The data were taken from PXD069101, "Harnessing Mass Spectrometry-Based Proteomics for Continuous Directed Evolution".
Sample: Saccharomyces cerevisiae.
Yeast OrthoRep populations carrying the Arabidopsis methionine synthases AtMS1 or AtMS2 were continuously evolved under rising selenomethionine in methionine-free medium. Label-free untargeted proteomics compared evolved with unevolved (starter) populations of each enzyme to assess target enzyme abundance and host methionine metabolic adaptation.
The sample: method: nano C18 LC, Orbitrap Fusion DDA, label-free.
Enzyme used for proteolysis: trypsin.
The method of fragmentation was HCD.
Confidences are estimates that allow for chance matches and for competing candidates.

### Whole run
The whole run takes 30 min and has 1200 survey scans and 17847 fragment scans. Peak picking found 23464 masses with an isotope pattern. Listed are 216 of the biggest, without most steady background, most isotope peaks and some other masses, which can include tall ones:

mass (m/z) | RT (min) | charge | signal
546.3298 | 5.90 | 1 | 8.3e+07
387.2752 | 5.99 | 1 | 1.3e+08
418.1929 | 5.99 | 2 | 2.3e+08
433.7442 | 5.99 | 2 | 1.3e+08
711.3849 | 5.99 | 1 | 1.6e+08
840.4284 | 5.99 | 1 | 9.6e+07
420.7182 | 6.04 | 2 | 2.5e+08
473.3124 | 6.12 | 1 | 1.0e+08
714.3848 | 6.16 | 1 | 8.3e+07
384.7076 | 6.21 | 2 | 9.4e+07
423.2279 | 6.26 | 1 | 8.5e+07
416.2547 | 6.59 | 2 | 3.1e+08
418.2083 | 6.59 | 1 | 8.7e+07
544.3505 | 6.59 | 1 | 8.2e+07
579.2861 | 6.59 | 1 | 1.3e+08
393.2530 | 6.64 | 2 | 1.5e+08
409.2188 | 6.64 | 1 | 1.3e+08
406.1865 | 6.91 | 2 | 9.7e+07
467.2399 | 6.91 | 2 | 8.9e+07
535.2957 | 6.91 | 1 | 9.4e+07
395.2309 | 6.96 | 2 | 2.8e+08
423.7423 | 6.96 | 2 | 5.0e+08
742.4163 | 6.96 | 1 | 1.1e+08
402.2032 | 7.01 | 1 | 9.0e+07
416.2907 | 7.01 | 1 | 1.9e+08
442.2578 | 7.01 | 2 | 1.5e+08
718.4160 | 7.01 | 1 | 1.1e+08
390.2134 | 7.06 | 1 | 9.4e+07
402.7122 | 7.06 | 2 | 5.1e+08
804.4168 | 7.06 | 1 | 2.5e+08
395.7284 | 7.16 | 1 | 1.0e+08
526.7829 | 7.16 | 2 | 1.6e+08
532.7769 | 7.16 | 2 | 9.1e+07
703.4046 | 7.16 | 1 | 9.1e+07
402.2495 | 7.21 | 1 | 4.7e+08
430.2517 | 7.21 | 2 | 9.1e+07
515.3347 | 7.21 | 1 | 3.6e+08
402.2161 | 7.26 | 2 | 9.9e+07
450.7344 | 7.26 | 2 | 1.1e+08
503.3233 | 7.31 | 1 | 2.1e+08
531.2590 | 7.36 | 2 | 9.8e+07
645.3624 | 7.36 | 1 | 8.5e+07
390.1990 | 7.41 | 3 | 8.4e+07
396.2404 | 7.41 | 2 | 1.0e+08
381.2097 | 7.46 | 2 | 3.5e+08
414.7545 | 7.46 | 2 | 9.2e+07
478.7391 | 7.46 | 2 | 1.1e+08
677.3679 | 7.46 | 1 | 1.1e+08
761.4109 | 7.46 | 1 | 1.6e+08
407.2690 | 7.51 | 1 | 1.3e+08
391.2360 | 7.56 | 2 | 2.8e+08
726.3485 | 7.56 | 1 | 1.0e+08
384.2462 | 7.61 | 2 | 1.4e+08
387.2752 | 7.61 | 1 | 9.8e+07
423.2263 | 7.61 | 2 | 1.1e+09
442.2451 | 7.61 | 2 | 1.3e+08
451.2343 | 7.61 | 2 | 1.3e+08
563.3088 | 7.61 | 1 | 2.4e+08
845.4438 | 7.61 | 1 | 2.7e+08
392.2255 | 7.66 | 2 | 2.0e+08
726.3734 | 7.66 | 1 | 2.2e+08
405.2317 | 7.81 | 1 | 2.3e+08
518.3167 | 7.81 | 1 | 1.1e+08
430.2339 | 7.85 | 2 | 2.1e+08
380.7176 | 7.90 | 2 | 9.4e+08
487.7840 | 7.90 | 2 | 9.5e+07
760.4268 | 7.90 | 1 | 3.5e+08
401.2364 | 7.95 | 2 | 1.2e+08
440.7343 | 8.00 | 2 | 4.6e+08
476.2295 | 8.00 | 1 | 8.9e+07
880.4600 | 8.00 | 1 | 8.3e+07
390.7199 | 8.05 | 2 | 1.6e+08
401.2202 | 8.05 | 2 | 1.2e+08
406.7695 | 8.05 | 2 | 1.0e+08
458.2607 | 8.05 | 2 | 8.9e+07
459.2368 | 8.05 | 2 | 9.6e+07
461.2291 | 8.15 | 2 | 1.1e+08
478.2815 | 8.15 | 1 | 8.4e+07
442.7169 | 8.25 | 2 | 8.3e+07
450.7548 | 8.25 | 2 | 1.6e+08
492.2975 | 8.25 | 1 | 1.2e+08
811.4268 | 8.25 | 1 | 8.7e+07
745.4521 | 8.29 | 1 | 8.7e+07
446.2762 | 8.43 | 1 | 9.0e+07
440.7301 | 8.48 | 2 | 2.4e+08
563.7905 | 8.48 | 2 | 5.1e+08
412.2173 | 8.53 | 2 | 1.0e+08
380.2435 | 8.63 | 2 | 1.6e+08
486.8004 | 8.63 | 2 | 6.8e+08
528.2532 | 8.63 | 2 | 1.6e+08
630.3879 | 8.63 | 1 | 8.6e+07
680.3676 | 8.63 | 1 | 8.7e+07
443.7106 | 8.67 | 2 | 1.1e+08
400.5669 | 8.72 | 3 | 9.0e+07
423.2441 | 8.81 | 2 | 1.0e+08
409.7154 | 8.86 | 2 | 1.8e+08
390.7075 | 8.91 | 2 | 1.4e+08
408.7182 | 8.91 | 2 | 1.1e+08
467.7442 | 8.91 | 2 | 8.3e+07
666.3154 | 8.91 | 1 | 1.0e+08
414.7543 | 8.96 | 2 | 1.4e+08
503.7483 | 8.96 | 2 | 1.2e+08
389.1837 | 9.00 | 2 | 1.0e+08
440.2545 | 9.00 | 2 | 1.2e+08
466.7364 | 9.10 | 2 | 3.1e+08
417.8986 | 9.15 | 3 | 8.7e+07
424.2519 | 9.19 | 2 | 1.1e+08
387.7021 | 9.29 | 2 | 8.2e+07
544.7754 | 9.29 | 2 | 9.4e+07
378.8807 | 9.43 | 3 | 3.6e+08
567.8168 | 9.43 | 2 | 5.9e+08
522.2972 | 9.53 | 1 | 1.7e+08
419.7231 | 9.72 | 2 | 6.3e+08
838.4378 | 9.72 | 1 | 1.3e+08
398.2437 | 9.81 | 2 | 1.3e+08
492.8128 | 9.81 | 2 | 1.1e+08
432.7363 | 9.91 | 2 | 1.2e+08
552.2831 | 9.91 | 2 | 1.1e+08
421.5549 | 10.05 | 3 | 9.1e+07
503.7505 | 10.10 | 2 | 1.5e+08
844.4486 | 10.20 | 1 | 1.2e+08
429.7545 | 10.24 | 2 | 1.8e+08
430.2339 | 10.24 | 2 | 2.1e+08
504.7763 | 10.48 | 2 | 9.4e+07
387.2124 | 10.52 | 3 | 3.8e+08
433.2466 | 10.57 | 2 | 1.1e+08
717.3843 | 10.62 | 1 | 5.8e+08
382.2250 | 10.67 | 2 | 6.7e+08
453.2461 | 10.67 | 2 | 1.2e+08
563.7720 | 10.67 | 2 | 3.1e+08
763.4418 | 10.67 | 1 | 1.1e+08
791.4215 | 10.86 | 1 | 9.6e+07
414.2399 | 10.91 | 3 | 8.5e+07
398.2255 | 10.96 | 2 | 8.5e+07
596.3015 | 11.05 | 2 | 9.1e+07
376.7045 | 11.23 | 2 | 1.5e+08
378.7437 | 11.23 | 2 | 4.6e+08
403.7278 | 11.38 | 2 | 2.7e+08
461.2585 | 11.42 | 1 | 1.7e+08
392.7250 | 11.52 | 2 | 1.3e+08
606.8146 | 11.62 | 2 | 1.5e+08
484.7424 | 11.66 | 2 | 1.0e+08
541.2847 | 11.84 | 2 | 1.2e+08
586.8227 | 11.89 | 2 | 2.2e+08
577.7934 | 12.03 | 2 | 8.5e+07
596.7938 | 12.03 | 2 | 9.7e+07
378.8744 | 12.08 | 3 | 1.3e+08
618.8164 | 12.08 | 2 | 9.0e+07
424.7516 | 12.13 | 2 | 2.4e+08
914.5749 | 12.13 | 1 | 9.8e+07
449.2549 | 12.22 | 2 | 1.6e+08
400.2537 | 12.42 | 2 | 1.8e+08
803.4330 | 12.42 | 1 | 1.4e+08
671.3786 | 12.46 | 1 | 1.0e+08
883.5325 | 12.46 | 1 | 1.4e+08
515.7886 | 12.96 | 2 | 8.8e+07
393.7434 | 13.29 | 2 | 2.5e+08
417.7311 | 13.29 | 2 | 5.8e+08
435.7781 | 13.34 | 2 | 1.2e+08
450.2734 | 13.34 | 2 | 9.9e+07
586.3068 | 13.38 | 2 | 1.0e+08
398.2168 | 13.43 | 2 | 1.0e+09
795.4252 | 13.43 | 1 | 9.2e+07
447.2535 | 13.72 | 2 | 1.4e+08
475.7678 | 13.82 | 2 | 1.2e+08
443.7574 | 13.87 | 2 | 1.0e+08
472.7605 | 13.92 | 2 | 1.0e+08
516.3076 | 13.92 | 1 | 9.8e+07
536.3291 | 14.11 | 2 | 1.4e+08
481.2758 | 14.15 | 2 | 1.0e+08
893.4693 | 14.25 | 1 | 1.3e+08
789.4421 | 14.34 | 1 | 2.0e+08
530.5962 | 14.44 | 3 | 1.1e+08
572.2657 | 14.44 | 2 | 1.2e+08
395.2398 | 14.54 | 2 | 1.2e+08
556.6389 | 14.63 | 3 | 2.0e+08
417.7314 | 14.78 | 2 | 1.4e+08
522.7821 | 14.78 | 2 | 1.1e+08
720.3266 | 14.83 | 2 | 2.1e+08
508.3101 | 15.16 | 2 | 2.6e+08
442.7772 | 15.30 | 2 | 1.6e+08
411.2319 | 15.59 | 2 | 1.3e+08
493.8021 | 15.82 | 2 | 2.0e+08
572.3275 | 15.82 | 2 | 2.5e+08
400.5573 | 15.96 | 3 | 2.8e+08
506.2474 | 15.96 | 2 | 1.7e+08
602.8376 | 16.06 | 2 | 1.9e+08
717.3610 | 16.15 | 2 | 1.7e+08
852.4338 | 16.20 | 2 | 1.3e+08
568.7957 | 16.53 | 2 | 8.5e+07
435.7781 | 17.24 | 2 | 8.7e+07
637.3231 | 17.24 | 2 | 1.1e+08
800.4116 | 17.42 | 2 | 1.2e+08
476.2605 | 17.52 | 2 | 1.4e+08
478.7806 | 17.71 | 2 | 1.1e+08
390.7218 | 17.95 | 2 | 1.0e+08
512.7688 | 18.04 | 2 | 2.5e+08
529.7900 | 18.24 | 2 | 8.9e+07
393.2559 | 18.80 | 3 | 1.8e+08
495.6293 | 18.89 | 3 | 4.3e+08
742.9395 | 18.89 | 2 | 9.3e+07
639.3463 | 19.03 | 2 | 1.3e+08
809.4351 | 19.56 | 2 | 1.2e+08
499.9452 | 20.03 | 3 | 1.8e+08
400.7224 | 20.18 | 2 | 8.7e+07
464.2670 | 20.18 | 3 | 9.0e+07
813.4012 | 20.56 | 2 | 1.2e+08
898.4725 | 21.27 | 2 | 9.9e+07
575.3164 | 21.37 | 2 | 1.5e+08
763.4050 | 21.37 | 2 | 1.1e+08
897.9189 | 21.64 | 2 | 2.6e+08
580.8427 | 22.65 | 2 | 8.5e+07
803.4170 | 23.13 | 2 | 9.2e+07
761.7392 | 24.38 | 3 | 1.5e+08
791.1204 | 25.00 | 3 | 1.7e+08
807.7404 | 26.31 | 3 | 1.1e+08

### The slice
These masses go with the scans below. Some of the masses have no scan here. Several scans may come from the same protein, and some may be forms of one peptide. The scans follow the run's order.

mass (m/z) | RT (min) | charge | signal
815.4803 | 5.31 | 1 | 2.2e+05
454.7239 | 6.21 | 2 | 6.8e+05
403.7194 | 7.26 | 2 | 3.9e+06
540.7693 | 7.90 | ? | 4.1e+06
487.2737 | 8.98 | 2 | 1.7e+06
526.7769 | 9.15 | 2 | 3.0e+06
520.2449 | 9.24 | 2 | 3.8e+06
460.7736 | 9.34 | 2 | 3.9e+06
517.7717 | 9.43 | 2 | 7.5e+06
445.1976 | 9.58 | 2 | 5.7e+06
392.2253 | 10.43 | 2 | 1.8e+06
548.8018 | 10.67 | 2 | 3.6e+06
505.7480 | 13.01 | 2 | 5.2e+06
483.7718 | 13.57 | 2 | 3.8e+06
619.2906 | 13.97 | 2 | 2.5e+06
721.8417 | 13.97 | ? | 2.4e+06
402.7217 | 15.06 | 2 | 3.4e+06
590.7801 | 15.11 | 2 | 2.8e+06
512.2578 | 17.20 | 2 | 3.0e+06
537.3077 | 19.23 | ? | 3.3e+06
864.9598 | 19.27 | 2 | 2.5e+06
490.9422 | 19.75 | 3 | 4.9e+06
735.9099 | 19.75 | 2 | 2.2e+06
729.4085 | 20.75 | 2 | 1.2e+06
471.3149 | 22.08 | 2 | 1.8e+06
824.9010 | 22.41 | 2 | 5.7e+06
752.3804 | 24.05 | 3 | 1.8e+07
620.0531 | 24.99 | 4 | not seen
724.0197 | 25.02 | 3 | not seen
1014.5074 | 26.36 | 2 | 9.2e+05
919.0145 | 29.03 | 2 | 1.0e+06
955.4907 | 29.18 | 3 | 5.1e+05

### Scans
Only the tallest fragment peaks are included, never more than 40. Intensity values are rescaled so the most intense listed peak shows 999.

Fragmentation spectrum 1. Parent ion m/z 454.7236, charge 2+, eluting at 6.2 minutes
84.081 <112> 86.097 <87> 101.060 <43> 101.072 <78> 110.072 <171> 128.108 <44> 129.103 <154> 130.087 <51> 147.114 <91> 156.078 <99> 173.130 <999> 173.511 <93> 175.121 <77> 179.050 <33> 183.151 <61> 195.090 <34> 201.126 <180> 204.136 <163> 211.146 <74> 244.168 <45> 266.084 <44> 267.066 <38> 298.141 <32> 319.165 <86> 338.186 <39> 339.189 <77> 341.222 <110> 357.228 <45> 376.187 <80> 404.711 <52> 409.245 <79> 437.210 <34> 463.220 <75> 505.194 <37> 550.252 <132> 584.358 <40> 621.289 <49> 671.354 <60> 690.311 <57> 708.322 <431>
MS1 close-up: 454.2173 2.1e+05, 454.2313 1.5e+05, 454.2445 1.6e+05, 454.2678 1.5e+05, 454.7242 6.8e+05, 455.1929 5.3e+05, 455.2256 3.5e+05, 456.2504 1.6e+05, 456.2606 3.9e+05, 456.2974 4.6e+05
Leading candidate: TVSASSGN[Deamidated]GK [0.99]
Protein: Ras-related protein SEC4 (SEC4, P07560)
Interpreted peaks: immonium K-NH3 84.081, y1-H2O 129.103, y1-NH3 130.087, y1 147.114, a2 173.130, b2 201.126, y2 204.136, y3 319.165, y4 376.187, y5 463.220, y6 550.252, y7 621.289, y8-H2O 690.311, y8 708.322

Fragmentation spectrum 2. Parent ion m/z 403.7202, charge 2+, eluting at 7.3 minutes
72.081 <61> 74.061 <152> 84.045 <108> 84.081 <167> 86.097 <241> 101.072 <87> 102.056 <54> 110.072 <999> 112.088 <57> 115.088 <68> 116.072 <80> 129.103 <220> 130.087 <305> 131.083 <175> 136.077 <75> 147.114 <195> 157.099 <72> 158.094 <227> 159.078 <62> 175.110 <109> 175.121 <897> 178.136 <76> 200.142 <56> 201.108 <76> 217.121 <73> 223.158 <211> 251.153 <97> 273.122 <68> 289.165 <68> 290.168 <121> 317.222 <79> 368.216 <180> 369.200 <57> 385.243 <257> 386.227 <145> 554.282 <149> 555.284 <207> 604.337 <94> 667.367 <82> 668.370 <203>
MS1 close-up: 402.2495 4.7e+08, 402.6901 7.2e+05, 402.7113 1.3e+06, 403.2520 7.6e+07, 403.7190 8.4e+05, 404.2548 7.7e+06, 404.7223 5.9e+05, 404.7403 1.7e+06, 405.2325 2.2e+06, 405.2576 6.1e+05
Leading candidate: TTQESIK [0.40]; else TTTVGEAK [0.15]
Interpreted peaks for the leading candidate: a1 74.061, immonium E-H2O 84.045, immonium K-NH3 84.081, immonium L/I 86.097, immonium Q 101.072, immonium E 102.056, y1-H2O 129.103, y1-NH3 130.087, y1 147.114, a2 175.110, y5 604.337

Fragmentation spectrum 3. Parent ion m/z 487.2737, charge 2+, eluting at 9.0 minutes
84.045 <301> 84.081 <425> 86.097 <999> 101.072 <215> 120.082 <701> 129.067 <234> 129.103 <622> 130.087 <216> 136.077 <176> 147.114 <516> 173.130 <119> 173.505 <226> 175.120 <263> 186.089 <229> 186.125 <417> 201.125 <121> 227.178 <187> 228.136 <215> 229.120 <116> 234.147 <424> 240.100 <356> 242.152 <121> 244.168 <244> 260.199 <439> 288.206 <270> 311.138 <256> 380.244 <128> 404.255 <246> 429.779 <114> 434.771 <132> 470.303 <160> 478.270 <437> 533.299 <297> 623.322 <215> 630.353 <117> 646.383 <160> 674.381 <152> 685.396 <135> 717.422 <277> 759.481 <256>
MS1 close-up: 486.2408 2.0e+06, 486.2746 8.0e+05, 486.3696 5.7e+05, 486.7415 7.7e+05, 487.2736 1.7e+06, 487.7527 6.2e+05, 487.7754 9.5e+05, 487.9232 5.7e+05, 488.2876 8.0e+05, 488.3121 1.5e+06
Leading candidate: QQALEAVSK [0.99]
Protein: Fimbrin (SAC6, P32599)
Interpreted peaks: immonium E-H2O 84.045, immonium K-NH3 84.081, immonium L/I 86.097, a1 101.072, y1-H2O 129.103, y1-NH3 130.087, y1 147.114, y2 234.147, b2-NH3 240.100, b3-NH3 311.138, y4 404.255, prec-H2O++ 478.270, y5 533.299, b6-H2O 623.322, y6 646.383, y7 717.422

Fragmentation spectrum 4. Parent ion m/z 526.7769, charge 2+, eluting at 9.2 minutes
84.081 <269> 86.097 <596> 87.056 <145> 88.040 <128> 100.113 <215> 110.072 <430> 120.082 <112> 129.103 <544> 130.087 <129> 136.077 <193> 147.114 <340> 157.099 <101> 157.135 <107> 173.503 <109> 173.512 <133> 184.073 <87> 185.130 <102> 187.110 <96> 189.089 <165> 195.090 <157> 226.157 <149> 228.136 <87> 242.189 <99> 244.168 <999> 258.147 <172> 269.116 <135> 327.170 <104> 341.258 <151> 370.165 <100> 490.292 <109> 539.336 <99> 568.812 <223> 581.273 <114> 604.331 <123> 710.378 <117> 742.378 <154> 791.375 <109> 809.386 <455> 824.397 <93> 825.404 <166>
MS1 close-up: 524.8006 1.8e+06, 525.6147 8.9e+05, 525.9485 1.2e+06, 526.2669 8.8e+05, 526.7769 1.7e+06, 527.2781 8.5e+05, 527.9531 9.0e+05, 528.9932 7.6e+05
Leading candidate: HGTGDIIDPK [0.85]
Protein: Mitochondrial protein import protein MAS5 (YDJ1, P25491)
Interpreted peaks: immonium K-NH3 84.081, immonium L/I 86.097, immonium D 88.040, immonium H 110.072, y1-H2O 129.103, y1-NH3 130.087, y1 147.114, b2 195.090, y2-H2O 226.157, y2 244.168, b6 581.273, b8-H2O 791.375, b8 809.386

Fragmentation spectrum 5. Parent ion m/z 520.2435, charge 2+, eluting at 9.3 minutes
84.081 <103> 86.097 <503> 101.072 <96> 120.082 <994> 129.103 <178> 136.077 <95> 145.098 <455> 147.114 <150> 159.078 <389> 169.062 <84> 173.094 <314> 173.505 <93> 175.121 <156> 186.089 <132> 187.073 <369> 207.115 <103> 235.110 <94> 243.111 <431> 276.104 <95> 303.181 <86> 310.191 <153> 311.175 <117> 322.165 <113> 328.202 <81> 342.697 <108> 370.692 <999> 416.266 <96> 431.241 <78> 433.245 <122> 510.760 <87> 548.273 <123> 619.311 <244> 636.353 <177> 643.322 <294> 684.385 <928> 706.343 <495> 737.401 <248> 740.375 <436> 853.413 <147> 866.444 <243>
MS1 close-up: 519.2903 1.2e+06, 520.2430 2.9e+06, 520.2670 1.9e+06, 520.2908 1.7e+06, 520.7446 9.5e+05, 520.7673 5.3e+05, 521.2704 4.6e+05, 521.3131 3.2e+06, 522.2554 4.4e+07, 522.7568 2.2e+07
Leading candidate: DAFSADANTK [0.99]
Protein: Phosphoglycerate kinase (PGK1, P00560)
Interpreted peaks: immonium K-NH3 84.081, immonium F 120.082, y1-H2O 129.103, y1 147.114, a2 159.078, b2-H2O 169.062, b2 187.073, y4 433.245, y5 548.273, y6 619.311, y7 706.343, y8 853.413

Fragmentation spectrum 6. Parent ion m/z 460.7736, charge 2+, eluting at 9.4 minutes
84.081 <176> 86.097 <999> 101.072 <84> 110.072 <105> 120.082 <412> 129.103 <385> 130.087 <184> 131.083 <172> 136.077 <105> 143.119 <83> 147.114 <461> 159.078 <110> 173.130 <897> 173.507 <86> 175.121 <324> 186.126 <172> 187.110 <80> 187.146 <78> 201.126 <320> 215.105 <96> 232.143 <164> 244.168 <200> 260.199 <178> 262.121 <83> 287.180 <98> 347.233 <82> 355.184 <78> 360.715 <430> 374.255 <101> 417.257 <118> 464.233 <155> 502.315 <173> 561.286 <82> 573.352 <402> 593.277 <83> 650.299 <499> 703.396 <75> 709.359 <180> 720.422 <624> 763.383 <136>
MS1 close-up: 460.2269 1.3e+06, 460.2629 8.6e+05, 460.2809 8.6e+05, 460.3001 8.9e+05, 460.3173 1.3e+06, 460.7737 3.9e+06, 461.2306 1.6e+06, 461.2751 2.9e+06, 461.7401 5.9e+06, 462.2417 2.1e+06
Leading candidate: TVFERIR [0.65]
Protein: Uncharacterized transporter YBR287W (YBR287W, P38355), if the peptide is right
Interpreted peaks: immonium L/I 86.097, immonium F 120.082, a2 173.130, y1 175.121, b2 201.126, y4++ 287.180, y5++ 360.715, y4 573.352, y5-NH3 703.396, y5 720.422

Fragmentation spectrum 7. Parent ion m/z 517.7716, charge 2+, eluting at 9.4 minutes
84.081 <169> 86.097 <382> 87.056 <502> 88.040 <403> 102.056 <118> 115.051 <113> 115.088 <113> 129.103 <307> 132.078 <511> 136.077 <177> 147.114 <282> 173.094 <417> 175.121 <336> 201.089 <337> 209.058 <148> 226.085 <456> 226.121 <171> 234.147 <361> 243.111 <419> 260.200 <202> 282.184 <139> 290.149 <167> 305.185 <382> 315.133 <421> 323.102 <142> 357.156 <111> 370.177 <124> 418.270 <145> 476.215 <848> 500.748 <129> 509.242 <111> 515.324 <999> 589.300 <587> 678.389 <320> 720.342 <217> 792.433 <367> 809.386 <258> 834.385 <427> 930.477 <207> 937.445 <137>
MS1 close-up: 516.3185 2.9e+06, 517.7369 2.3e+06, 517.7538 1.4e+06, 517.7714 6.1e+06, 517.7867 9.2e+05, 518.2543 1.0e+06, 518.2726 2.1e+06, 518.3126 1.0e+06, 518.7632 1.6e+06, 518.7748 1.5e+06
Leading candidate: NQNYPLASK [0.99]
Protein: Inosine-5'-monophosphate dehydrogenase 3 (IMD3, P50095) (or a close relative)
Interpreted peaks: immonium K-NH3 84.081, immonium L/I 86.097, a1 87.056, y1-H2O 129.103, immonium Y 136.077, y1 147.114, b2-NH3 226.085, y2 234.147, b2 243.111, internal PLA 282.184, y3 305.185, b3 357.156, y4 418.270, y5 515.324, y6 678.389, y7 792.433

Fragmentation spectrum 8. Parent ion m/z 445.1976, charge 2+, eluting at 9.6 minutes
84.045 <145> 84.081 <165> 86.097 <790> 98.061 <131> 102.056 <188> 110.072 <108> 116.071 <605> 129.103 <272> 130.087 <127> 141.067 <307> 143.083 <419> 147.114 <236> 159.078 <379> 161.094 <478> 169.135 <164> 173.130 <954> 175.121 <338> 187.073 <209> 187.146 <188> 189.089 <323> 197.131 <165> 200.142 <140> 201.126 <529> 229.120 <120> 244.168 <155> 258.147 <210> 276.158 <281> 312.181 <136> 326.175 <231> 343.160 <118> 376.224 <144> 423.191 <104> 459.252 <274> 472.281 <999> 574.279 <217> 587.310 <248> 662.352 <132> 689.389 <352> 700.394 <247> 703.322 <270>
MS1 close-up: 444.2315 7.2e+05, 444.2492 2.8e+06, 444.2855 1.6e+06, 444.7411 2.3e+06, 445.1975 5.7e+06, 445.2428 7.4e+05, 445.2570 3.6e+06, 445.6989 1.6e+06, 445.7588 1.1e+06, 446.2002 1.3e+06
Leading candidate: GEEDFHR [0.98]
Protein: Serine hydroxymethyltransferase, cytosolic (SHM2, P37291)
Interpreted peaks: immonium E-H2O 84.045, immonium E 102.056, immonium H 110.072, a2 159.078, y1 175.121, b2 187.073, y2 312.181, y5-H2O++ 343.160, y3 459.252, y4 574.279, y5 703.322

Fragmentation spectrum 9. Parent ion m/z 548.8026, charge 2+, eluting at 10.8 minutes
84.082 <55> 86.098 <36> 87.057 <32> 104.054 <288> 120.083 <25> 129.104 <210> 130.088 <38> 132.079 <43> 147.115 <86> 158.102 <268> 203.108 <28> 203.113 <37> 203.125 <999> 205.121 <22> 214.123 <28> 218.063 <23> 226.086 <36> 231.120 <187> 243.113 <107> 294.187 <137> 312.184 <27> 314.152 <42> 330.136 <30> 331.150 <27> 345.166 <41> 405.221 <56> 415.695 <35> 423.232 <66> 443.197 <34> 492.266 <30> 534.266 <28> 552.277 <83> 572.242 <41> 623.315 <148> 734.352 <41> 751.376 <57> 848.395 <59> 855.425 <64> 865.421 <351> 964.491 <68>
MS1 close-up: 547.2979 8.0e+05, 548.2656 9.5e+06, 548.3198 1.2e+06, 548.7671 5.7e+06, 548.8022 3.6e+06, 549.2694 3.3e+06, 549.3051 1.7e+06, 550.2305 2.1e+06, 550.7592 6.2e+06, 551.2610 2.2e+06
Leading candidate: LKDYTESLK [0.90]
Protein: Aldehyde dehydrogenase 5, mitochondrial (ALD5, P40047)
Interpreted peaks: immonium K-NH3 84.082, immonium L/I 86.098, y1-NH3 130.088, y1 147.115, y7 855.425

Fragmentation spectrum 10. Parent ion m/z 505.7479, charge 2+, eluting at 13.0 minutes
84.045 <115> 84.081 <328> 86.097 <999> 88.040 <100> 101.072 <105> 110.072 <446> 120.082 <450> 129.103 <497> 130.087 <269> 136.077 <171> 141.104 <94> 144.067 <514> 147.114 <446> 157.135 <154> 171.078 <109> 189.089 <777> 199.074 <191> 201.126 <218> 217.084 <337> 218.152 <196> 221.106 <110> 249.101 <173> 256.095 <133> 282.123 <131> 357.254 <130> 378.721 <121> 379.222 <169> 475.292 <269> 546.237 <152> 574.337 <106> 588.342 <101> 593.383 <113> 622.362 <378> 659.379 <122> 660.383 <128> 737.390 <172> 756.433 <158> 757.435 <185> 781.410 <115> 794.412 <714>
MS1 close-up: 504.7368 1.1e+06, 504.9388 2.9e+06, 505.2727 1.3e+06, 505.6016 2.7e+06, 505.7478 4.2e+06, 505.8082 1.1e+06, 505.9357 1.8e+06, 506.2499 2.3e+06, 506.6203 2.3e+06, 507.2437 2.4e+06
Leading candidate: DTGDFGSIAK [0.99]
Protein: Transaldolase (TAL1, P15019)
Interpreted peaks: immonium K-NH3 84.081, immonium L/I 86.097, a1 88.040, immonium F 120.082, y1-H2O 129.103, y1-NH3 130.087, y1 147.114, a2 189.089, b2-H2O 199.074, y2-NH3 201.126, b2 217.084, y2 218.152, b3-H2O 256.095, y5 475.292, y6 622.362, y7 737.390, y8 794.412

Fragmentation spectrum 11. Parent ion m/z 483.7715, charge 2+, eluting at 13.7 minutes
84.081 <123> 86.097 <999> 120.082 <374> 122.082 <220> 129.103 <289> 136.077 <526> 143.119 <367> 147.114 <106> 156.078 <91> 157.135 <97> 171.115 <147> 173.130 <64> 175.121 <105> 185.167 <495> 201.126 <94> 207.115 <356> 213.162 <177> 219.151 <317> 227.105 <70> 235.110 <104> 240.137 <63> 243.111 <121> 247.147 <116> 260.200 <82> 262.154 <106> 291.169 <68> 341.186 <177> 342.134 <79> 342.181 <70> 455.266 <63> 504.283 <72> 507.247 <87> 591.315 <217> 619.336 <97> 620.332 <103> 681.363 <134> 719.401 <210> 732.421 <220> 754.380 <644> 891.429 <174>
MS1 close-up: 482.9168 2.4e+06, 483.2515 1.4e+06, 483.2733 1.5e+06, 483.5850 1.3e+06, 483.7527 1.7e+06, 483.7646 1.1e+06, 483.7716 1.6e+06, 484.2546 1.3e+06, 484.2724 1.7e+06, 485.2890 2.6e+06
Leading candidate: LVYSIESR [0.99]
Protein: Mitochondrial oxaloacetate transport protein (OAC1, P32332)
Interpreted peaks: immonium L/I 86.097, immonium Y 136.077, internal SI-CO 173.130, y1 175.121, a2 185.167, internal SI 201.126, b2 213.162, y2 262.154, y4 504.283, y5 591.315, y6 754.380
Likely co-fragmented peptide: FVVLTDGSK [z=2] - y1 147.114, b2 247.147, y3 291.169, y5 507.247, y6 620.332, y7 719.401

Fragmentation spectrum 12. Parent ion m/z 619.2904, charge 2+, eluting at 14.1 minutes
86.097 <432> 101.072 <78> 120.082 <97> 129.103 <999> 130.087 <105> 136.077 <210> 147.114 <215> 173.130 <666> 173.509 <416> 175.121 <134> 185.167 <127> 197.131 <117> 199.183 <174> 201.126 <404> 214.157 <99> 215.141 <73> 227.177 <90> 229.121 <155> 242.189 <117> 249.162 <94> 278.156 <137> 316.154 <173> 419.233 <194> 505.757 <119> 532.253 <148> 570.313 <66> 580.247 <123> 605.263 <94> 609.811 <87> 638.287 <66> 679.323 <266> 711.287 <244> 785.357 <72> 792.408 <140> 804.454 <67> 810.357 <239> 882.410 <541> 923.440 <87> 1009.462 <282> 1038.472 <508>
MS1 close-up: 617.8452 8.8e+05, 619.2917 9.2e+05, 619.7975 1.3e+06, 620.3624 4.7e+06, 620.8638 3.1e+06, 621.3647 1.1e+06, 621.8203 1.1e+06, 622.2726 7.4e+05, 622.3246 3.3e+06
Leading candidate: VEGC[Carbamidomethyl]LFGNGER [0.99]
Protein: 2-isopropylmalate synthase (LEU4, P06208) (or a close relative)
Interpreted peaks: immonium L/I 86.097, immonium F 120.082, y1 175.121, a2 201.126, b2 229.121, y5 532.253, y6 679.323, y7 792.408, y9 1009.462

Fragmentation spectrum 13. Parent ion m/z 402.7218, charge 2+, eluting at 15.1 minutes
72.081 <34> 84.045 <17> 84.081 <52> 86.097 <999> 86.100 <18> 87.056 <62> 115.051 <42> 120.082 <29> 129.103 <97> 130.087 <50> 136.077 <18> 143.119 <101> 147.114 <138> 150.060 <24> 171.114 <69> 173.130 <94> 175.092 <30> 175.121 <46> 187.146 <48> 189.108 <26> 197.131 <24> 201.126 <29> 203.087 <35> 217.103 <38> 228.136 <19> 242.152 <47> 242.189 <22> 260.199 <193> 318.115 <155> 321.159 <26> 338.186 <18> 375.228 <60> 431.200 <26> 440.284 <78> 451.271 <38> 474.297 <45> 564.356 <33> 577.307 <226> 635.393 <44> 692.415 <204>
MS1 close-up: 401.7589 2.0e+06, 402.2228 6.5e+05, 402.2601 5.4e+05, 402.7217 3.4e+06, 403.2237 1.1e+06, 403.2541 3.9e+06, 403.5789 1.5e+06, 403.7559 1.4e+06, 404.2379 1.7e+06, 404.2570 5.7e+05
Leading candidate: NLMEGLK [0.60]
Protein: DNA primase large subunit (PRI2, P20457), if the peptide is right
Interpreted peaks: immonium E-H2O 84.045, immonium K-NH3 84.081, immonium L/I 86.097, a1 87.056, y1-H2O 129.103, y1-NH3 130.087, internal GL-CO 143.119, y1 147.114, internal GL 171.114, b2 228.136, y2-H2O 242.189, y2 260.199, y5 577.307

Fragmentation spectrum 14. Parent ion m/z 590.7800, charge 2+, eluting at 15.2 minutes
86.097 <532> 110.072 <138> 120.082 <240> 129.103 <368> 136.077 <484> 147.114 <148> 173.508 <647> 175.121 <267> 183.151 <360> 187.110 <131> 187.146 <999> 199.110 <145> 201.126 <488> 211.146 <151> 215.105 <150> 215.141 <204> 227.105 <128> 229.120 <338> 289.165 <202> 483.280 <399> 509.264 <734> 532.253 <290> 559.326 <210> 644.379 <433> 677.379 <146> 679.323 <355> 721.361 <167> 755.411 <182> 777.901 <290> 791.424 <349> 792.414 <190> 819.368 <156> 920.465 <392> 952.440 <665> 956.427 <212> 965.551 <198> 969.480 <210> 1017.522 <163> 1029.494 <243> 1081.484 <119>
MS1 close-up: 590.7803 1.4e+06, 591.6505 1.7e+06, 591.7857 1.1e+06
Compared with scan 12, the neutral mass is about 57.02 Da lighter. Recurring here: that scan's b2, y1, y5, y6 and y7. Moved by the same mass: that scan's y9 to 952.440.
Leading candidate: VEGCLFGNGER [0.99]
Protein: 2-isopropylmalate synthase (LEU4, P06208) (or a close relative)
Interpreted peaks: immonium L/I 86.097, immonium F 120.082, y1 175.121, a2 201.126, b2 229.120, y5 532.253, y6 679.323, y7 792.414, y9 952.440, y10 1081.484

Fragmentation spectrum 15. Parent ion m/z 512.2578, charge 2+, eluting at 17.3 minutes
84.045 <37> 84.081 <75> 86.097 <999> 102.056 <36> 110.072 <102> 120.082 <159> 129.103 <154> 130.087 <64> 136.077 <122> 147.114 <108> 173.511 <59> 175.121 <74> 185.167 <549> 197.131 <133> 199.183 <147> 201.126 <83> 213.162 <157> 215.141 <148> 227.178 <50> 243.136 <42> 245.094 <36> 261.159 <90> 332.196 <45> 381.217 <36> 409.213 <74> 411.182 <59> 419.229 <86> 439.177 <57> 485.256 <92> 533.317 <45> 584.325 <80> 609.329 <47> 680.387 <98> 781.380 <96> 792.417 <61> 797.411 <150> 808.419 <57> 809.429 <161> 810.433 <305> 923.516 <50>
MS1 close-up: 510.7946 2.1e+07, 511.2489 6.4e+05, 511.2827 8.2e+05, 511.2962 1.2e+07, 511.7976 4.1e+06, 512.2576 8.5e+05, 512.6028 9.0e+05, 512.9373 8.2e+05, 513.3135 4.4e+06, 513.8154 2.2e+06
Leading candidate: EIGDSIFDK [0.65]
Protein: Phosphoglycerate kinase (PGK1, P00560), if the peptide is right
Interpreted peaks: immonium E-H2O 84.045, immonium K-NH3 84.081, immonium L/I 86.097, a1 102.056, immonium F 120.082, y1-H2O 129.103, y1-NH3 130.087, y1 147.114, a2 215.141, b2 243.136, y3 409.213, y5 609.329, y7 781.380

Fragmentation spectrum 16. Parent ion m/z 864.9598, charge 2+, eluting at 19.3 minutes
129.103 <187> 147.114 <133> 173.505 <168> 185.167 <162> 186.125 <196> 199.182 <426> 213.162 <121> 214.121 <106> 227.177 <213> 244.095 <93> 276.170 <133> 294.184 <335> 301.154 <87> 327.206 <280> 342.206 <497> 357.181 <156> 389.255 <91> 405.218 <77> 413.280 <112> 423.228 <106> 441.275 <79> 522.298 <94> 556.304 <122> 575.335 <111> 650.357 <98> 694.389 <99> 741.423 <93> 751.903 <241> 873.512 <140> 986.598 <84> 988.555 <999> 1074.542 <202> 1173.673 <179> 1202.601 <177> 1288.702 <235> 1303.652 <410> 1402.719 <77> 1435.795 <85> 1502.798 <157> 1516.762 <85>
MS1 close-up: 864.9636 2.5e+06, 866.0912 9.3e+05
Leading candidate: LVNVTQNEQQWITR [0.99]
Protein: Signal recognition particle subunit SRP68 (SRP68, P38687)
Interpreted peaks: a2 185.167, b2 213.162, y2 276.170, b3 327.206, y3 389.255, y4 575.335, y8 1074.542, y9 1202.601, y10 1303.652, y11 1402.719, y12 1516.762

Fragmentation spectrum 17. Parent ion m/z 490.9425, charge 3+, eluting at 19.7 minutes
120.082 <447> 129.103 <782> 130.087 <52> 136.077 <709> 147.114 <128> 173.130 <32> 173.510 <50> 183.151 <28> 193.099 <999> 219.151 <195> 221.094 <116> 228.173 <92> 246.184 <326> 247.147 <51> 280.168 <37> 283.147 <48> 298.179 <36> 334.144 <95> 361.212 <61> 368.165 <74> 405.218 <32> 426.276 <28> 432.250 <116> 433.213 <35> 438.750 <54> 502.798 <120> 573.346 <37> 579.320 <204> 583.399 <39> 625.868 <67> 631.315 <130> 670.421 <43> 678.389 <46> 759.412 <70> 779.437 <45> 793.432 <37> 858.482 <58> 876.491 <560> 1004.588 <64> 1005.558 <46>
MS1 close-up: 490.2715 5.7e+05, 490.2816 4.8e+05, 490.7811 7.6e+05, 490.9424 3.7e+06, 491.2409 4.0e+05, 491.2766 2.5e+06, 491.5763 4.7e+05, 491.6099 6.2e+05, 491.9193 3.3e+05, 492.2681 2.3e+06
Leading candidate: GYFVKPTVFADVK [0.99]
Protein: Aldehyde dehydrogenase 5, mitochondrial (ALD5, P40047)
Interpreted peaks: immonium F 120.082, y1-H2O 129.103, y1-NH3 130.087, immonium Y 136.077, y1 147.114, a2 193.099, internal FV-CO 219.151, b2 221.094, y2-H2O 228.173, y2 246.184, internal FV 247.147, internal PTV-H2O 280.168, internal PTV 298.179, internal FAD 334.144, y3 361.212, b3 368.165, internal VKPT 426.276, y4 432.250, internal VFAD 433.213, y8++ 438.750, y9++ 502.798, y5 579.320, y11++ 625.868, internal PTVFAD 631.315, y6 678.389, y7 779.437, b7 793.432, y8-H2O 858.482, y8 876.491, y9 1004.588

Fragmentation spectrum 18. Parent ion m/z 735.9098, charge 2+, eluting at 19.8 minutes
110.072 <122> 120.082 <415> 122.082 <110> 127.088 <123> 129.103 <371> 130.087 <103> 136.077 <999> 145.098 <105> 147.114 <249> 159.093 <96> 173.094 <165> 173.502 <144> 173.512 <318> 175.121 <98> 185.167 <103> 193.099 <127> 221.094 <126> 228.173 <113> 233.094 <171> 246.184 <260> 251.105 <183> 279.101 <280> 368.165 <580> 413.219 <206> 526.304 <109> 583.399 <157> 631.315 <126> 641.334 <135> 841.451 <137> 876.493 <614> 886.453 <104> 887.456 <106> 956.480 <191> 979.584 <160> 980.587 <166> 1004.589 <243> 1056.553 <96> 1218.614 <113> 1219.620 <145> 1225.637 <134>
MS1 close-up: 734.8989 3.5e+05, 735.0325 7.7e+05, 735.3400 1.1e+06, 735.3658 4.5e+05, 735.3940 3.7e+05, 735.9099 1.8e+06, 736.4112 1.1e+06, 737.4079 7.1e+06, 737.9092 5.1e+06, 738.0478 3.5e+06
Same neutral mass as scan 17, in a different charge state and at about the same time. Shared peaks include that scan's b2, b3, y1, y2, y8 and y9.
Leading candidate: GYFVKPTVFADVK [0.99]
Protein: Aldehyde dehydrogenase 5, mitochondrial (ALD5, P40047)
Interpreted peaks: immonium F 120.082, y1-H2O 129.103, y1-NH3 130.087, immonium Y 136.077, y1 147.114, a2 193.099, b2 221.094, y2-H2O 228.173, y2 246.184, b3 368.165, internal PTVFAD 631.315, y8 876.493, y9 1004.589, b11 1225.637

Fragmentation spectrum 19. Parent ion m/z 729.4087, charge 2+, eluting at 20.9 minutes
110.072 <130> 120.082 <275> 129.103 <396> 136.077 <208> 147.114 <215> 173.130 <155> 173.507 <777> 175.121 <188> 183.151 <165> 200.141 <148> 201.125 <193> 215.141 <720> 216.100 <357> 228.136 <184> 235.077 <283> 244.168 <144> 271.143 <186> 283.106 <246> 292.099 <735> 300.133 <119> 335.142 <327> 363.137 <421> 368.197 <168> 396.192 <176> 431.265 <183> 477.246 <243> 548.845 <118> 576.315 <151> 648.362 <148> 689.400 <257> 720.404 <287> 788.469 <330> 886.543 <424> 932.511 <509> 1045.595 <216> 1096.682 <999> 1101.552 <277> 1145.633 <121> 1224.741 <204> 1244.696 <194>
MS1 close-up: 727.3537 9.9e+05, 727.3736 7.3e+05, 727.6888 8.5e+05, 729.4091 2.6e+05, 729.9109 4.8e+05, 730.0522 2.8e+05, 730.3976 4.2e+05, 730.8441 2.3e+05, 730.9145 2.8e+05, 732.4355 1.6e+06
Leading candidate: QGNLLGNISVTDVK [0.70]; else QGNLIGNISVTDVK [0.20]
Protein: Protein SDS24 (SDS24, P38314) (or a close relative)
Interpreted peaks for the leading candidate: y1-H2O 129.103, y1 147.114, b3-NH3 283.106, b3 300.133, b4-NH3 396.192, y6 648.362, prec-H2O++ 720.404, y9 932.511, y10 1045.595

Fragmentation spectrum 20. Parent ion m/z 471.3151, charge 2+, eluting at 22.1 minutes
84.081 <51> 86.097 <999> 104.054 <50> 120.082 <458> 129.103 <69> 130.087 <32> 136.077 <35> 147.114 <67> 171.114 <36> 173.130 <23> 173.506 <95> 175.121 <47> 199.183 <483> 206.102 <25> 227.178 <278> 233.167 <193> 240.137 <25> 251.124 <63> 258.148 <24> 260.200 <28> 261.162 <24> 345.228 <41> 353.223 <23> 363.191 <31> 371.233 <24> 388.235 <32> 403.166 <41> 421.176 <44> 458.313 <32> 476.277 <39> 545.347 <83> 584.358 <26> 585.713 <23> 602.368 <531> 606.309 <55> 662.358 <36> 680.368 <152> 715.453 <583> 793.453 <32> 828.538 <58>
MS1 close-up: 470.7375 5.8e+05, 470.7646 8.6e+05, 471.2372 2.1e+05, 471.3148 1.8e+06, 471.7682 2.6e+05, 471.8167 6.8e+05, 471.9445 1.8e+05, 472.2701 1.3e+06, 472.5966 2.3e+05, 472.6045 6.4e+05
Leading candidate: LLIGSIIGR [0.99]
Protein: Uncharacterized transporter YBR287W (YBR287W, P38355)
Interpreted peaks: immonium L/I 86.097, internal IG 171.114, y1 175.121, a2 199.183, b2 227.178, internal IGS-H2O 240.137, internal IGS 258.148, y3 345.228, internal LIGS 371.233, y4 458.313, y5 545.347, y6-H2O 584.358, y6 602.368, y7 715.453, y8 828.538

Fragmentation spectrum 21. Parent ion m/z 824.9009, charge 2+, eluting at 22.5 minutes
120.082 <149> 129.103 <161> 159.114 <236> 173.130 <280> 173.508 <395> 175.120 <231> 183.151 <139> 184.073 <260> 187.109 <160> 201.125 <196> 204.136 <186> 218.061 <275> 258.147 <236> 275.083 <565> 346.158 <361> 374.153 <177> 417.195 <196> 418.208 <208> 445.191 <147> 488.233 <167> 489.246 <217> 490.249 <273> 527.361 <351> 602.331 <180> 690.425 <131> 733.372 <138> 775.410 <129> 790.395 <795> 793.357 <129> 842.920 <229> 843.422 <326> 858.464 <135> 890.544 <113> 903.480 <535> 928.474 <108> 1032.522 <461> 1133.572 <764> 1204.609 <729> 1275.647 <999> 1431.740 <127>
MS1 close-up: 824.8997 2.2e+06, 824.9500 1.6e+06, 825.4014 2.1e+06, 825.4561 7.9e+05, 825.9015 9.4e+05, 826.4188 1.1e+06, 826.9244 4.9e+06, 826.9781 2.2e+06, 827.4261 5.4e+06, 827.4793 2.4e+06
Leading candidate: GC[Carbamidomethyl]GVAATELGMLAGADR [0.99]
Protein: 2-isopropylmalate synthase (LEU4, P06208) (or a close relative)
Interpreted peaks: y1 175.120, b2 218.061, b3 275.083, a4 346.158, b4 374.153, a5 417.195, y4 418.208, b5 445.191, y5 489.246, y6 602.331, y7 733.372, y8 790.395, y9 903.480, y10 1032.522, y11 1133.572, y12 1204.609, y13 1275.647, y15 1431.740

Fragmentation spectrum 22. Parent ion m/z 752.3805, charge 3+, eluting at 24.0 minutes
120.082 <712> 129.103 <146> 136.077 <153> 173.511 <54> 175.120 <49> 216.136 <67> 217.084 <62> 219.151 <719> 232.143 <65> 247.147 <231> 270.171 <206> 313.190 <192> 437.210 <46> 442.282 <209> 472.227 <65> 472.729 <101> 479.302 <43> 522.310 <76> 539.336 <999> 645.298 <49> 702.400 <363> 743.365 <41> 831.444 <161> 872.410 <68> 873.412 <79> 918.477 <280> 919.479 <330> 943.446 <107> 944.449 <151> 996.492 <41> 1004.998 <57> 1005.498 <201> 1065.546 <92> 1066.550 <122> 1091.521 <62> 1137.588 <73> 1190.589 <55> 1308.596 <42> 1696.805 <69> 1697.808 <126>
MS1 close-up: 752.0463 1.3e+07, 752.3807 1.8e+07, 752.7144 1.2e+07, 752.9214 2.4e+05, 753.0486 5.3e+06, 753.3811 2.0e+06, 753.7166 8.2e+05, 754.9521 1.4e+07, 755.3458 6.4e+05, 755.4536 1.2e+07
Leading candidate: no reliable match

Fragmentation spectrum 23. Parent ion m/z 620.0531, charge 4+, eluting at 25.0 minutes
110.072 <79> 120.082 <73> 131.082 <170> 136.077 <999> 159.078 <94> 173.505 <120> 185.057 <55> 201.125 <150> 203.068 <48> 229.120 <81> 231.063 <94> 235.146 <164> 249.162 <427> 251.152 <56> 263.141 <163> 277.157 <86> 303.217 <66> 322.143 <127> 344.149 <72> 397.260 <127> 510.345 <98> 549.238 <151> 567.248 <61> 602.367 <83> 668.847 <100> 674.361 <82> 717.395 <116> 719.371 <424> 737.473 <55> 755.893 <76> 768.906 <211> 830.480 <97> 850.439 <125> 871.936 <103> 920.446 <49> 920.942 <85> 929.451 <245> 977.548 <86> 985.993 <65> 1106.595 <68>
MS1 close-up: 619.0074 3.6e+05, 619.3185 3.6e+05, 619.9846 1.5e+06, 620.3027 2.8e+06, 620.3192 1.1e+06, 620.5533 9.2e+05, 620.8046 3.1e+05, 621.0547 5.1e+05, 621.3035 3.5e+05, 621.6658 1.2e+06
Leading candidate: YLDDIDTMYHEESQNLIHLK [0.90]
Protein: Carbonic anhydrase (NCE103, P53615)
Interpreted peaks: immonium H 110.072, immonium Y 136.077, internal LD-CO 201.125, internal DD-CO 203.068, internal LD 229.120, internal DD 231.063, a2 249.162, internal IH 251.152, b2 277.157, internal LDD 344.149, y3 397.260, y4 510.345, y11++ 674.361, y6 737.473, y12++ 755.893, y14++ 871.936, y15-H2O++ 920.446, y15-NH3++ 920.942, y15++ 929.451, y16++ 985.993

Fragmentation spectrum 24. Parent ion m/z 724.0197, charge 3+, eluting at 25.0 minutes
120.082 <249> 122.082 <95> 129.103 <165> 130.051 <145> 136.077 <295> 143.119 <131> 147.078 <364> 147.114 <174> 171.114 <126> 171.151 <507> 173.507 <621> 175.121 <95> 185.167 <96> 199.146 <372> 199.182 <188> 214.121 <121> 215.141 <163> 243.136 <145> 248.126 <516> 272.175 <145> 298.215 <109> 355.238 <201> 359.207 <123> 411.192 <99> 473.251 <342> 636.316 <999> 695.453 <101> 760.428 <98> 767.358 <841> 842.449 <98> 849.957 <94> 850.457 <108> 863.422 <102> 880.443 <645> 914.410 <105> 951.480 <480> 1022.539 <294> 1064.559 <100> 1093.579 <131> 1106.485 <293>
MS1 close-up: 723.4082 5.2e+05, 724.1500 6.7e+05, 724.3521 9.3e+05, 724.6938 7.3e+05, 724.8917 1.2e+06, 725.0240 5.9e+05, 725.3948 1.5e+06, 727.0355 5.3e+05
Leading candidate: VNSSGPGSSFGELALMYNSPR [0.99]
Protein: cAMP-dependent protein kinase regulatory subunit (BCY1, P07278)
Interpreted peaks: immonium F 120.082, immonium Y 136.077, y1 175.121, b2 214.121, internal EL-CO 215.141, internal EL 243.136, y2 272.175, internal LAL 298.215, y3 359.207, y4 473.251, y5 636.316, y6 767.358, y16++ 863.422, y7 880.443, y8 951.480, y9 1064.559, b12 1106.485

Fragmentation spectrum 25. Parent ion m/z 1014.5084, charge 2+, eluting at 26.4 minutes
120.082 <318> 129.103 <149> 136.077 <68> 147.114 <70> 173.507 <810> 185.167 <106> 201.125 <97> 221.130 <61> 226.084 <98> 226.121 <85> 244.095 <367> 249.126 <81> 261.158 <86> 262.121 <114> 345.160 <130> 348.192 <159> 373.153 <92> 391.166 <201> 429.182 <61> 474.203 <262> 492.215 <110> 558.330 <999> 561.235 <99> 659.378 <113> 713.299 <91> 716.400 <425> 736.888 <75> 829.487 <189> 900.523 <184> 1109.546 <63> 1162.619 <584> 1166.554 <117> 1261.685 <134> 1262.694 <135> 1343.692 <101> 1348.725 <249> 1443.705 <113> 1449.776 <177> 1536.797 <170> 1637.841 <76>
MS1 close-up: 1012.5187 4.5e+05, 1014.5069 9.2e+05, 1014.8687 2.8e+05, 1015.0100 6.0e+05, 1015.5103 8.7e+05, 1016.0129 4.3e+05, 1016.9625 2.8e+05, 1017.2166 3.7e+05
Leading candidate: ENFTSTSVFDALGTPLSNK [0.99]
Protein: Serine hydroxymethyltransferase, cytosolic (SHM2, P37291)
Interpreted peaks: immonium F 120.082, y1-H2O 129.103, y1 147.114, internal LS 201.125, internal FT-CO 221.130, b2-H2O 226.084, b2 244.095, internal FT 249.126, y2 261.158, internal NF 262.121, y3 348.192, b3-H2O 373.153, b3 391.166, b4-H2O 474.203, b4 492.215, y5 558.330, b5-H2O 561.235, y6 659.378, y7 716.400, y8 829.487, y9 900.523, y11 1162.619, y12 1261.685, y12 isotope 1262.694, y13 1348.725, y14 1449.776, y15 1536.797, y16 1637.841

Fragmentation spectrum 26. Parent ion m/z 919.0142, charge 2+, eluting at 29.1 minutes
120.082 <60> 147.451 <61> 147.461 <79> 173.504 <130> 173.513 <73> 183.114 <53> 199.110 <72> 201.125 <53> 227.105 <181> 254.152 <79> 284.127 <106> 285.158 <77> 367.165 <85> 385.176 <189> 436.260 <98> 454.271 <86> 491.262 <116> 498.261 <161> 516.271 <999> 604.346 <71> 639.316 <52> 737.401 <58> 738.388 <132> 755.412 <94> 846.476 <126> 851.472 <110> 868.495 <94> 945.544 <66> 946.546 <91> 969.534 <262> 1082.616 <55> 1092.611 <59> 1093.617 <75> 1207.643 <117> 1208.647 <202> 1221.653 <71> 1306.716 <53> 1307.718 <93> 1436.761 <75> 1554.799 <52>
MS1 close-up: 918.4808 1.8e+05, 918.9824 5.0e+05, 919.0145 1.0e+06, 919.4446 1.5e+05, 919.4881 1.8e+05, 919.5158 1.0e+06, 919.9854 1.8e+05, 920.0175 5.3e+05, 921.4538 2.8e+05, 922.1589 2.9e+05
Leading candidate: ASLNVGNVLPLGSVPEGTI [0.60]
Protein: Large ribosomal subunit protein uL2B (RPL2B, P0CX46), if the peptide is right
Interpreted peaks: internal SL-H2O 183.114, internal PE-CO 199.110, internal SL 201.125, internal PE 227.105, b3-H2O 254.152, internal PEG 284.127, internal PEGT 385.176, internal PLGSV 454.271, y5-H2O 498.261, y5 516.271, b7-NH3 639.316, b8-H2O 737.401, b8-NH3 738.388, b8 755.412, b9-NH3 851.472, b9 868.495, y10 969.534, y11 1082.616

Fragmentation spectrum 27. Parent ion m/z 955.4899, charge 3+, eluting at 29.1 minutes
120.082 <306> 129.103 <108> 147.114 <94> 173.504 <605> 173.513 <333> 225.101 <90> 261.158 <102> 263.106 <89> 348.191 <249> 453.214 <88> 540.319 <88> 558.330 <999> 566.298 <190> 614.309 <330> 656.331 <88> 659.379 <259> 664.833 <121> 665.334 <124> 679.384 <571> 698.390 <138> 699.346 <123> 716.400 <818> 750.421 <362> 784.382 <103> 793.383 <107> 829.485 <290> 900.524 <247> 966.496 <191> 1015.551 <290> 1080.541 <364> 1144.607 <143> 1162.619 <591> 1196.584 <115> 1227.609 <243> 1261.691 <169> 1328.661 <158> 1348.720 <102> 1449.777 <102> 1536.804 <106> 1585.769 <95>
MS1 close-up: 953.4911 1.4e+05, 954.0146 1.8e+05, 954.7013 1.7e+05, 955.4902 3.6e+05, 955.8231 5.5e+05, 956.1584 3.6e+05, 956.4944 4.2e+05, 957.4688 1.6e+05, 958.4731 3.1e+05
Relative to scan 25, the neutral mass is about 836.45 Da heavier. The peaks in common include scan 25's y7, y8, y9, y11, y12, y13, y14 and y15. Shifted by that mass: scan 25's b2 to 1080.541 (b10 here), b3 to 1227.609 (b11 here), b4 to 1328.661 (b12 here).
Leading candidate: HSIDLIASENFTSTSVFDALGTPLSNK [0.99]
Protein: Serine hydroxymethyltransferase, cytosolic (SHM2, P37291)
Interpreted peaks: immonium F 120.082, y1-H2O 129.103, y1 147.114, b2 225.101, y2 261.158, internal FD 263.106, y3 348.191, b4 453.214, y5-H2O 540.319, y5 558.330, b5 566.298, b11++ 614.309, y6 659.379, b12++ 664.833, b12++ isotope 665.334, b6 679.384, y7-H2O 698.390, b13-H2O++ 699.346, y7 716.400, b7 750.421, b15-H2O++ 793.383, y8 829.485, y9 900.524, b9 966.496, y10 1015.551, b10 1080.541, y11-H2O 1144.607, y11 1162.619, b11 1227.609, y12 1261.691, b12 1328.661, y13 1348.720, y14 1449.777, y15 1536.804, b15-H2O 1585.769

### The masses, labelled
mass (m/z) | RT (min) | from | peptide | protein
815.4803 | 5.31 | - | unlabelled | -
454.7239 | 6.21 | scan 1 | TVSASSGN[Deamidated]GK | SEC4
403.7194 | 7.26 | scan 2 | TTQESIK (only a guess) | -
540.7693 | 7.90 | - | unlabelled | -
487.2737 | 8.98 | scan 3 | QQALEAVSK | SAC6
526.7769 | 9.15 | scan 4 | HGTGDIIDPK | YDJ1
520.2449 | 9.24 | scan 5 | DAFSADANTK | PGK1
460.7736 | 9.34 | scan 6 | TVFERIR (uncertain) | YBR287W, if the peptide is right
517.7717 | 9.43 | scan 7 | NQNYPLASK | IMD3 (or a close relative)
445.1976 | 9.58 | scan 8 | GEEDFHR | SHM2
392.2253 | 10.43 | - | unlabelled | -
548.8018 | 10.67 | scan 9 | LKDYTESLK | ALD5
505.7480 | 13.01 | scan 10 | DTGDFGSIAK | TAL1
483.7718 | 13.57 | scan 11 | LVYSIESR | OAC1
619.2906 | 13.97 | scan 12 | VEGC[Carbamidomethyl]LFGNGER | LEU4 (or a close relative)
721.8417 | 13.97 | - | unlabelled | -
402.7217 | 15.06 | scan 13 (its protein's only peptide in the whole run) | NLMEGLK (uncertain) | PRI2, if the peptide is right (rests on one peptide)
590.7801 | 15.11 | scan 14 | VEGCLFGNGER | LEU4 (or a close relative)
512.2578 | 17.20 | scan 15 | EIGDSIFDK (uncertain) | PGK1, if the peptide is right
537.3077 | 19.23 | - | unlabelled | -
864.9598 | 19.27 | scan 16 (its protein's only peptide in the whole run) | LVNVTQNEQQWITR | SRP68 (rests on one peptide)
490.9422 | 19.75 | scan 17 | GYFVKPTVFADVK | ALD5
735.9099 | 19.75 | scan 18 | GYFVKPTVFADVK | ALD5
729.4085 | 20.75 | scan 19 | QGNLLGNISVTDVK (I or L uncertain) | SDS24 (or a close relative)
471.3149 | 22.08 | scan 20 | LLIGSIIGR | YBR287W
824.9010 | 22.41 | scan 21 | GC[Carbamidomethyl]GVAATELGMLAGADR | LEU4 (or a close relative)
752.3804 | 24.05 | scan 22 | unlabelled | -
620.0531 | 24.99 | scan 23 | YLDDIDTMYHEESQNLIHLK | NCE103
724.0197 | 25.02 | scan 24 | VNSSGPGSSFGELALMYNSPR | BCY1
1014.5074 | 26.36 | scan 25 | ENFTSTSVFDALGTPLSNK | SHM2
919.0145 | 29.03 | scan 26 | ASLNVGNVLPLGSVPEGTI (uncertain) | RPL2B, if the peptide is right
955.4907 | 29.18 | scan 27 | HSIDLIASENFTSTSVFDALGTPLSNK | SHM2

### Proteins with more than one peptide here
- Scans 8, 25 and 27: 3 peptides of Serine hydroxymethyltransferase, cytosolic (SHM2, P37291). These scans cover residues 37-63 and 405-411 of its 469 residues.
- Scans 9, 17 and 18: 2 peptides of Aldehyde dehydrogenase 5, mitochondrial (ALD5, P40047). These scans cover residues 342-350 and 398-410 of its 520 residues.
- Scans 12, 14 and 21: 2 peptides of 2-isopropylmalate synthase (LEU4, P06208). These scans cover residues 281-308 of its 619 residues. Each could also come from a close relative.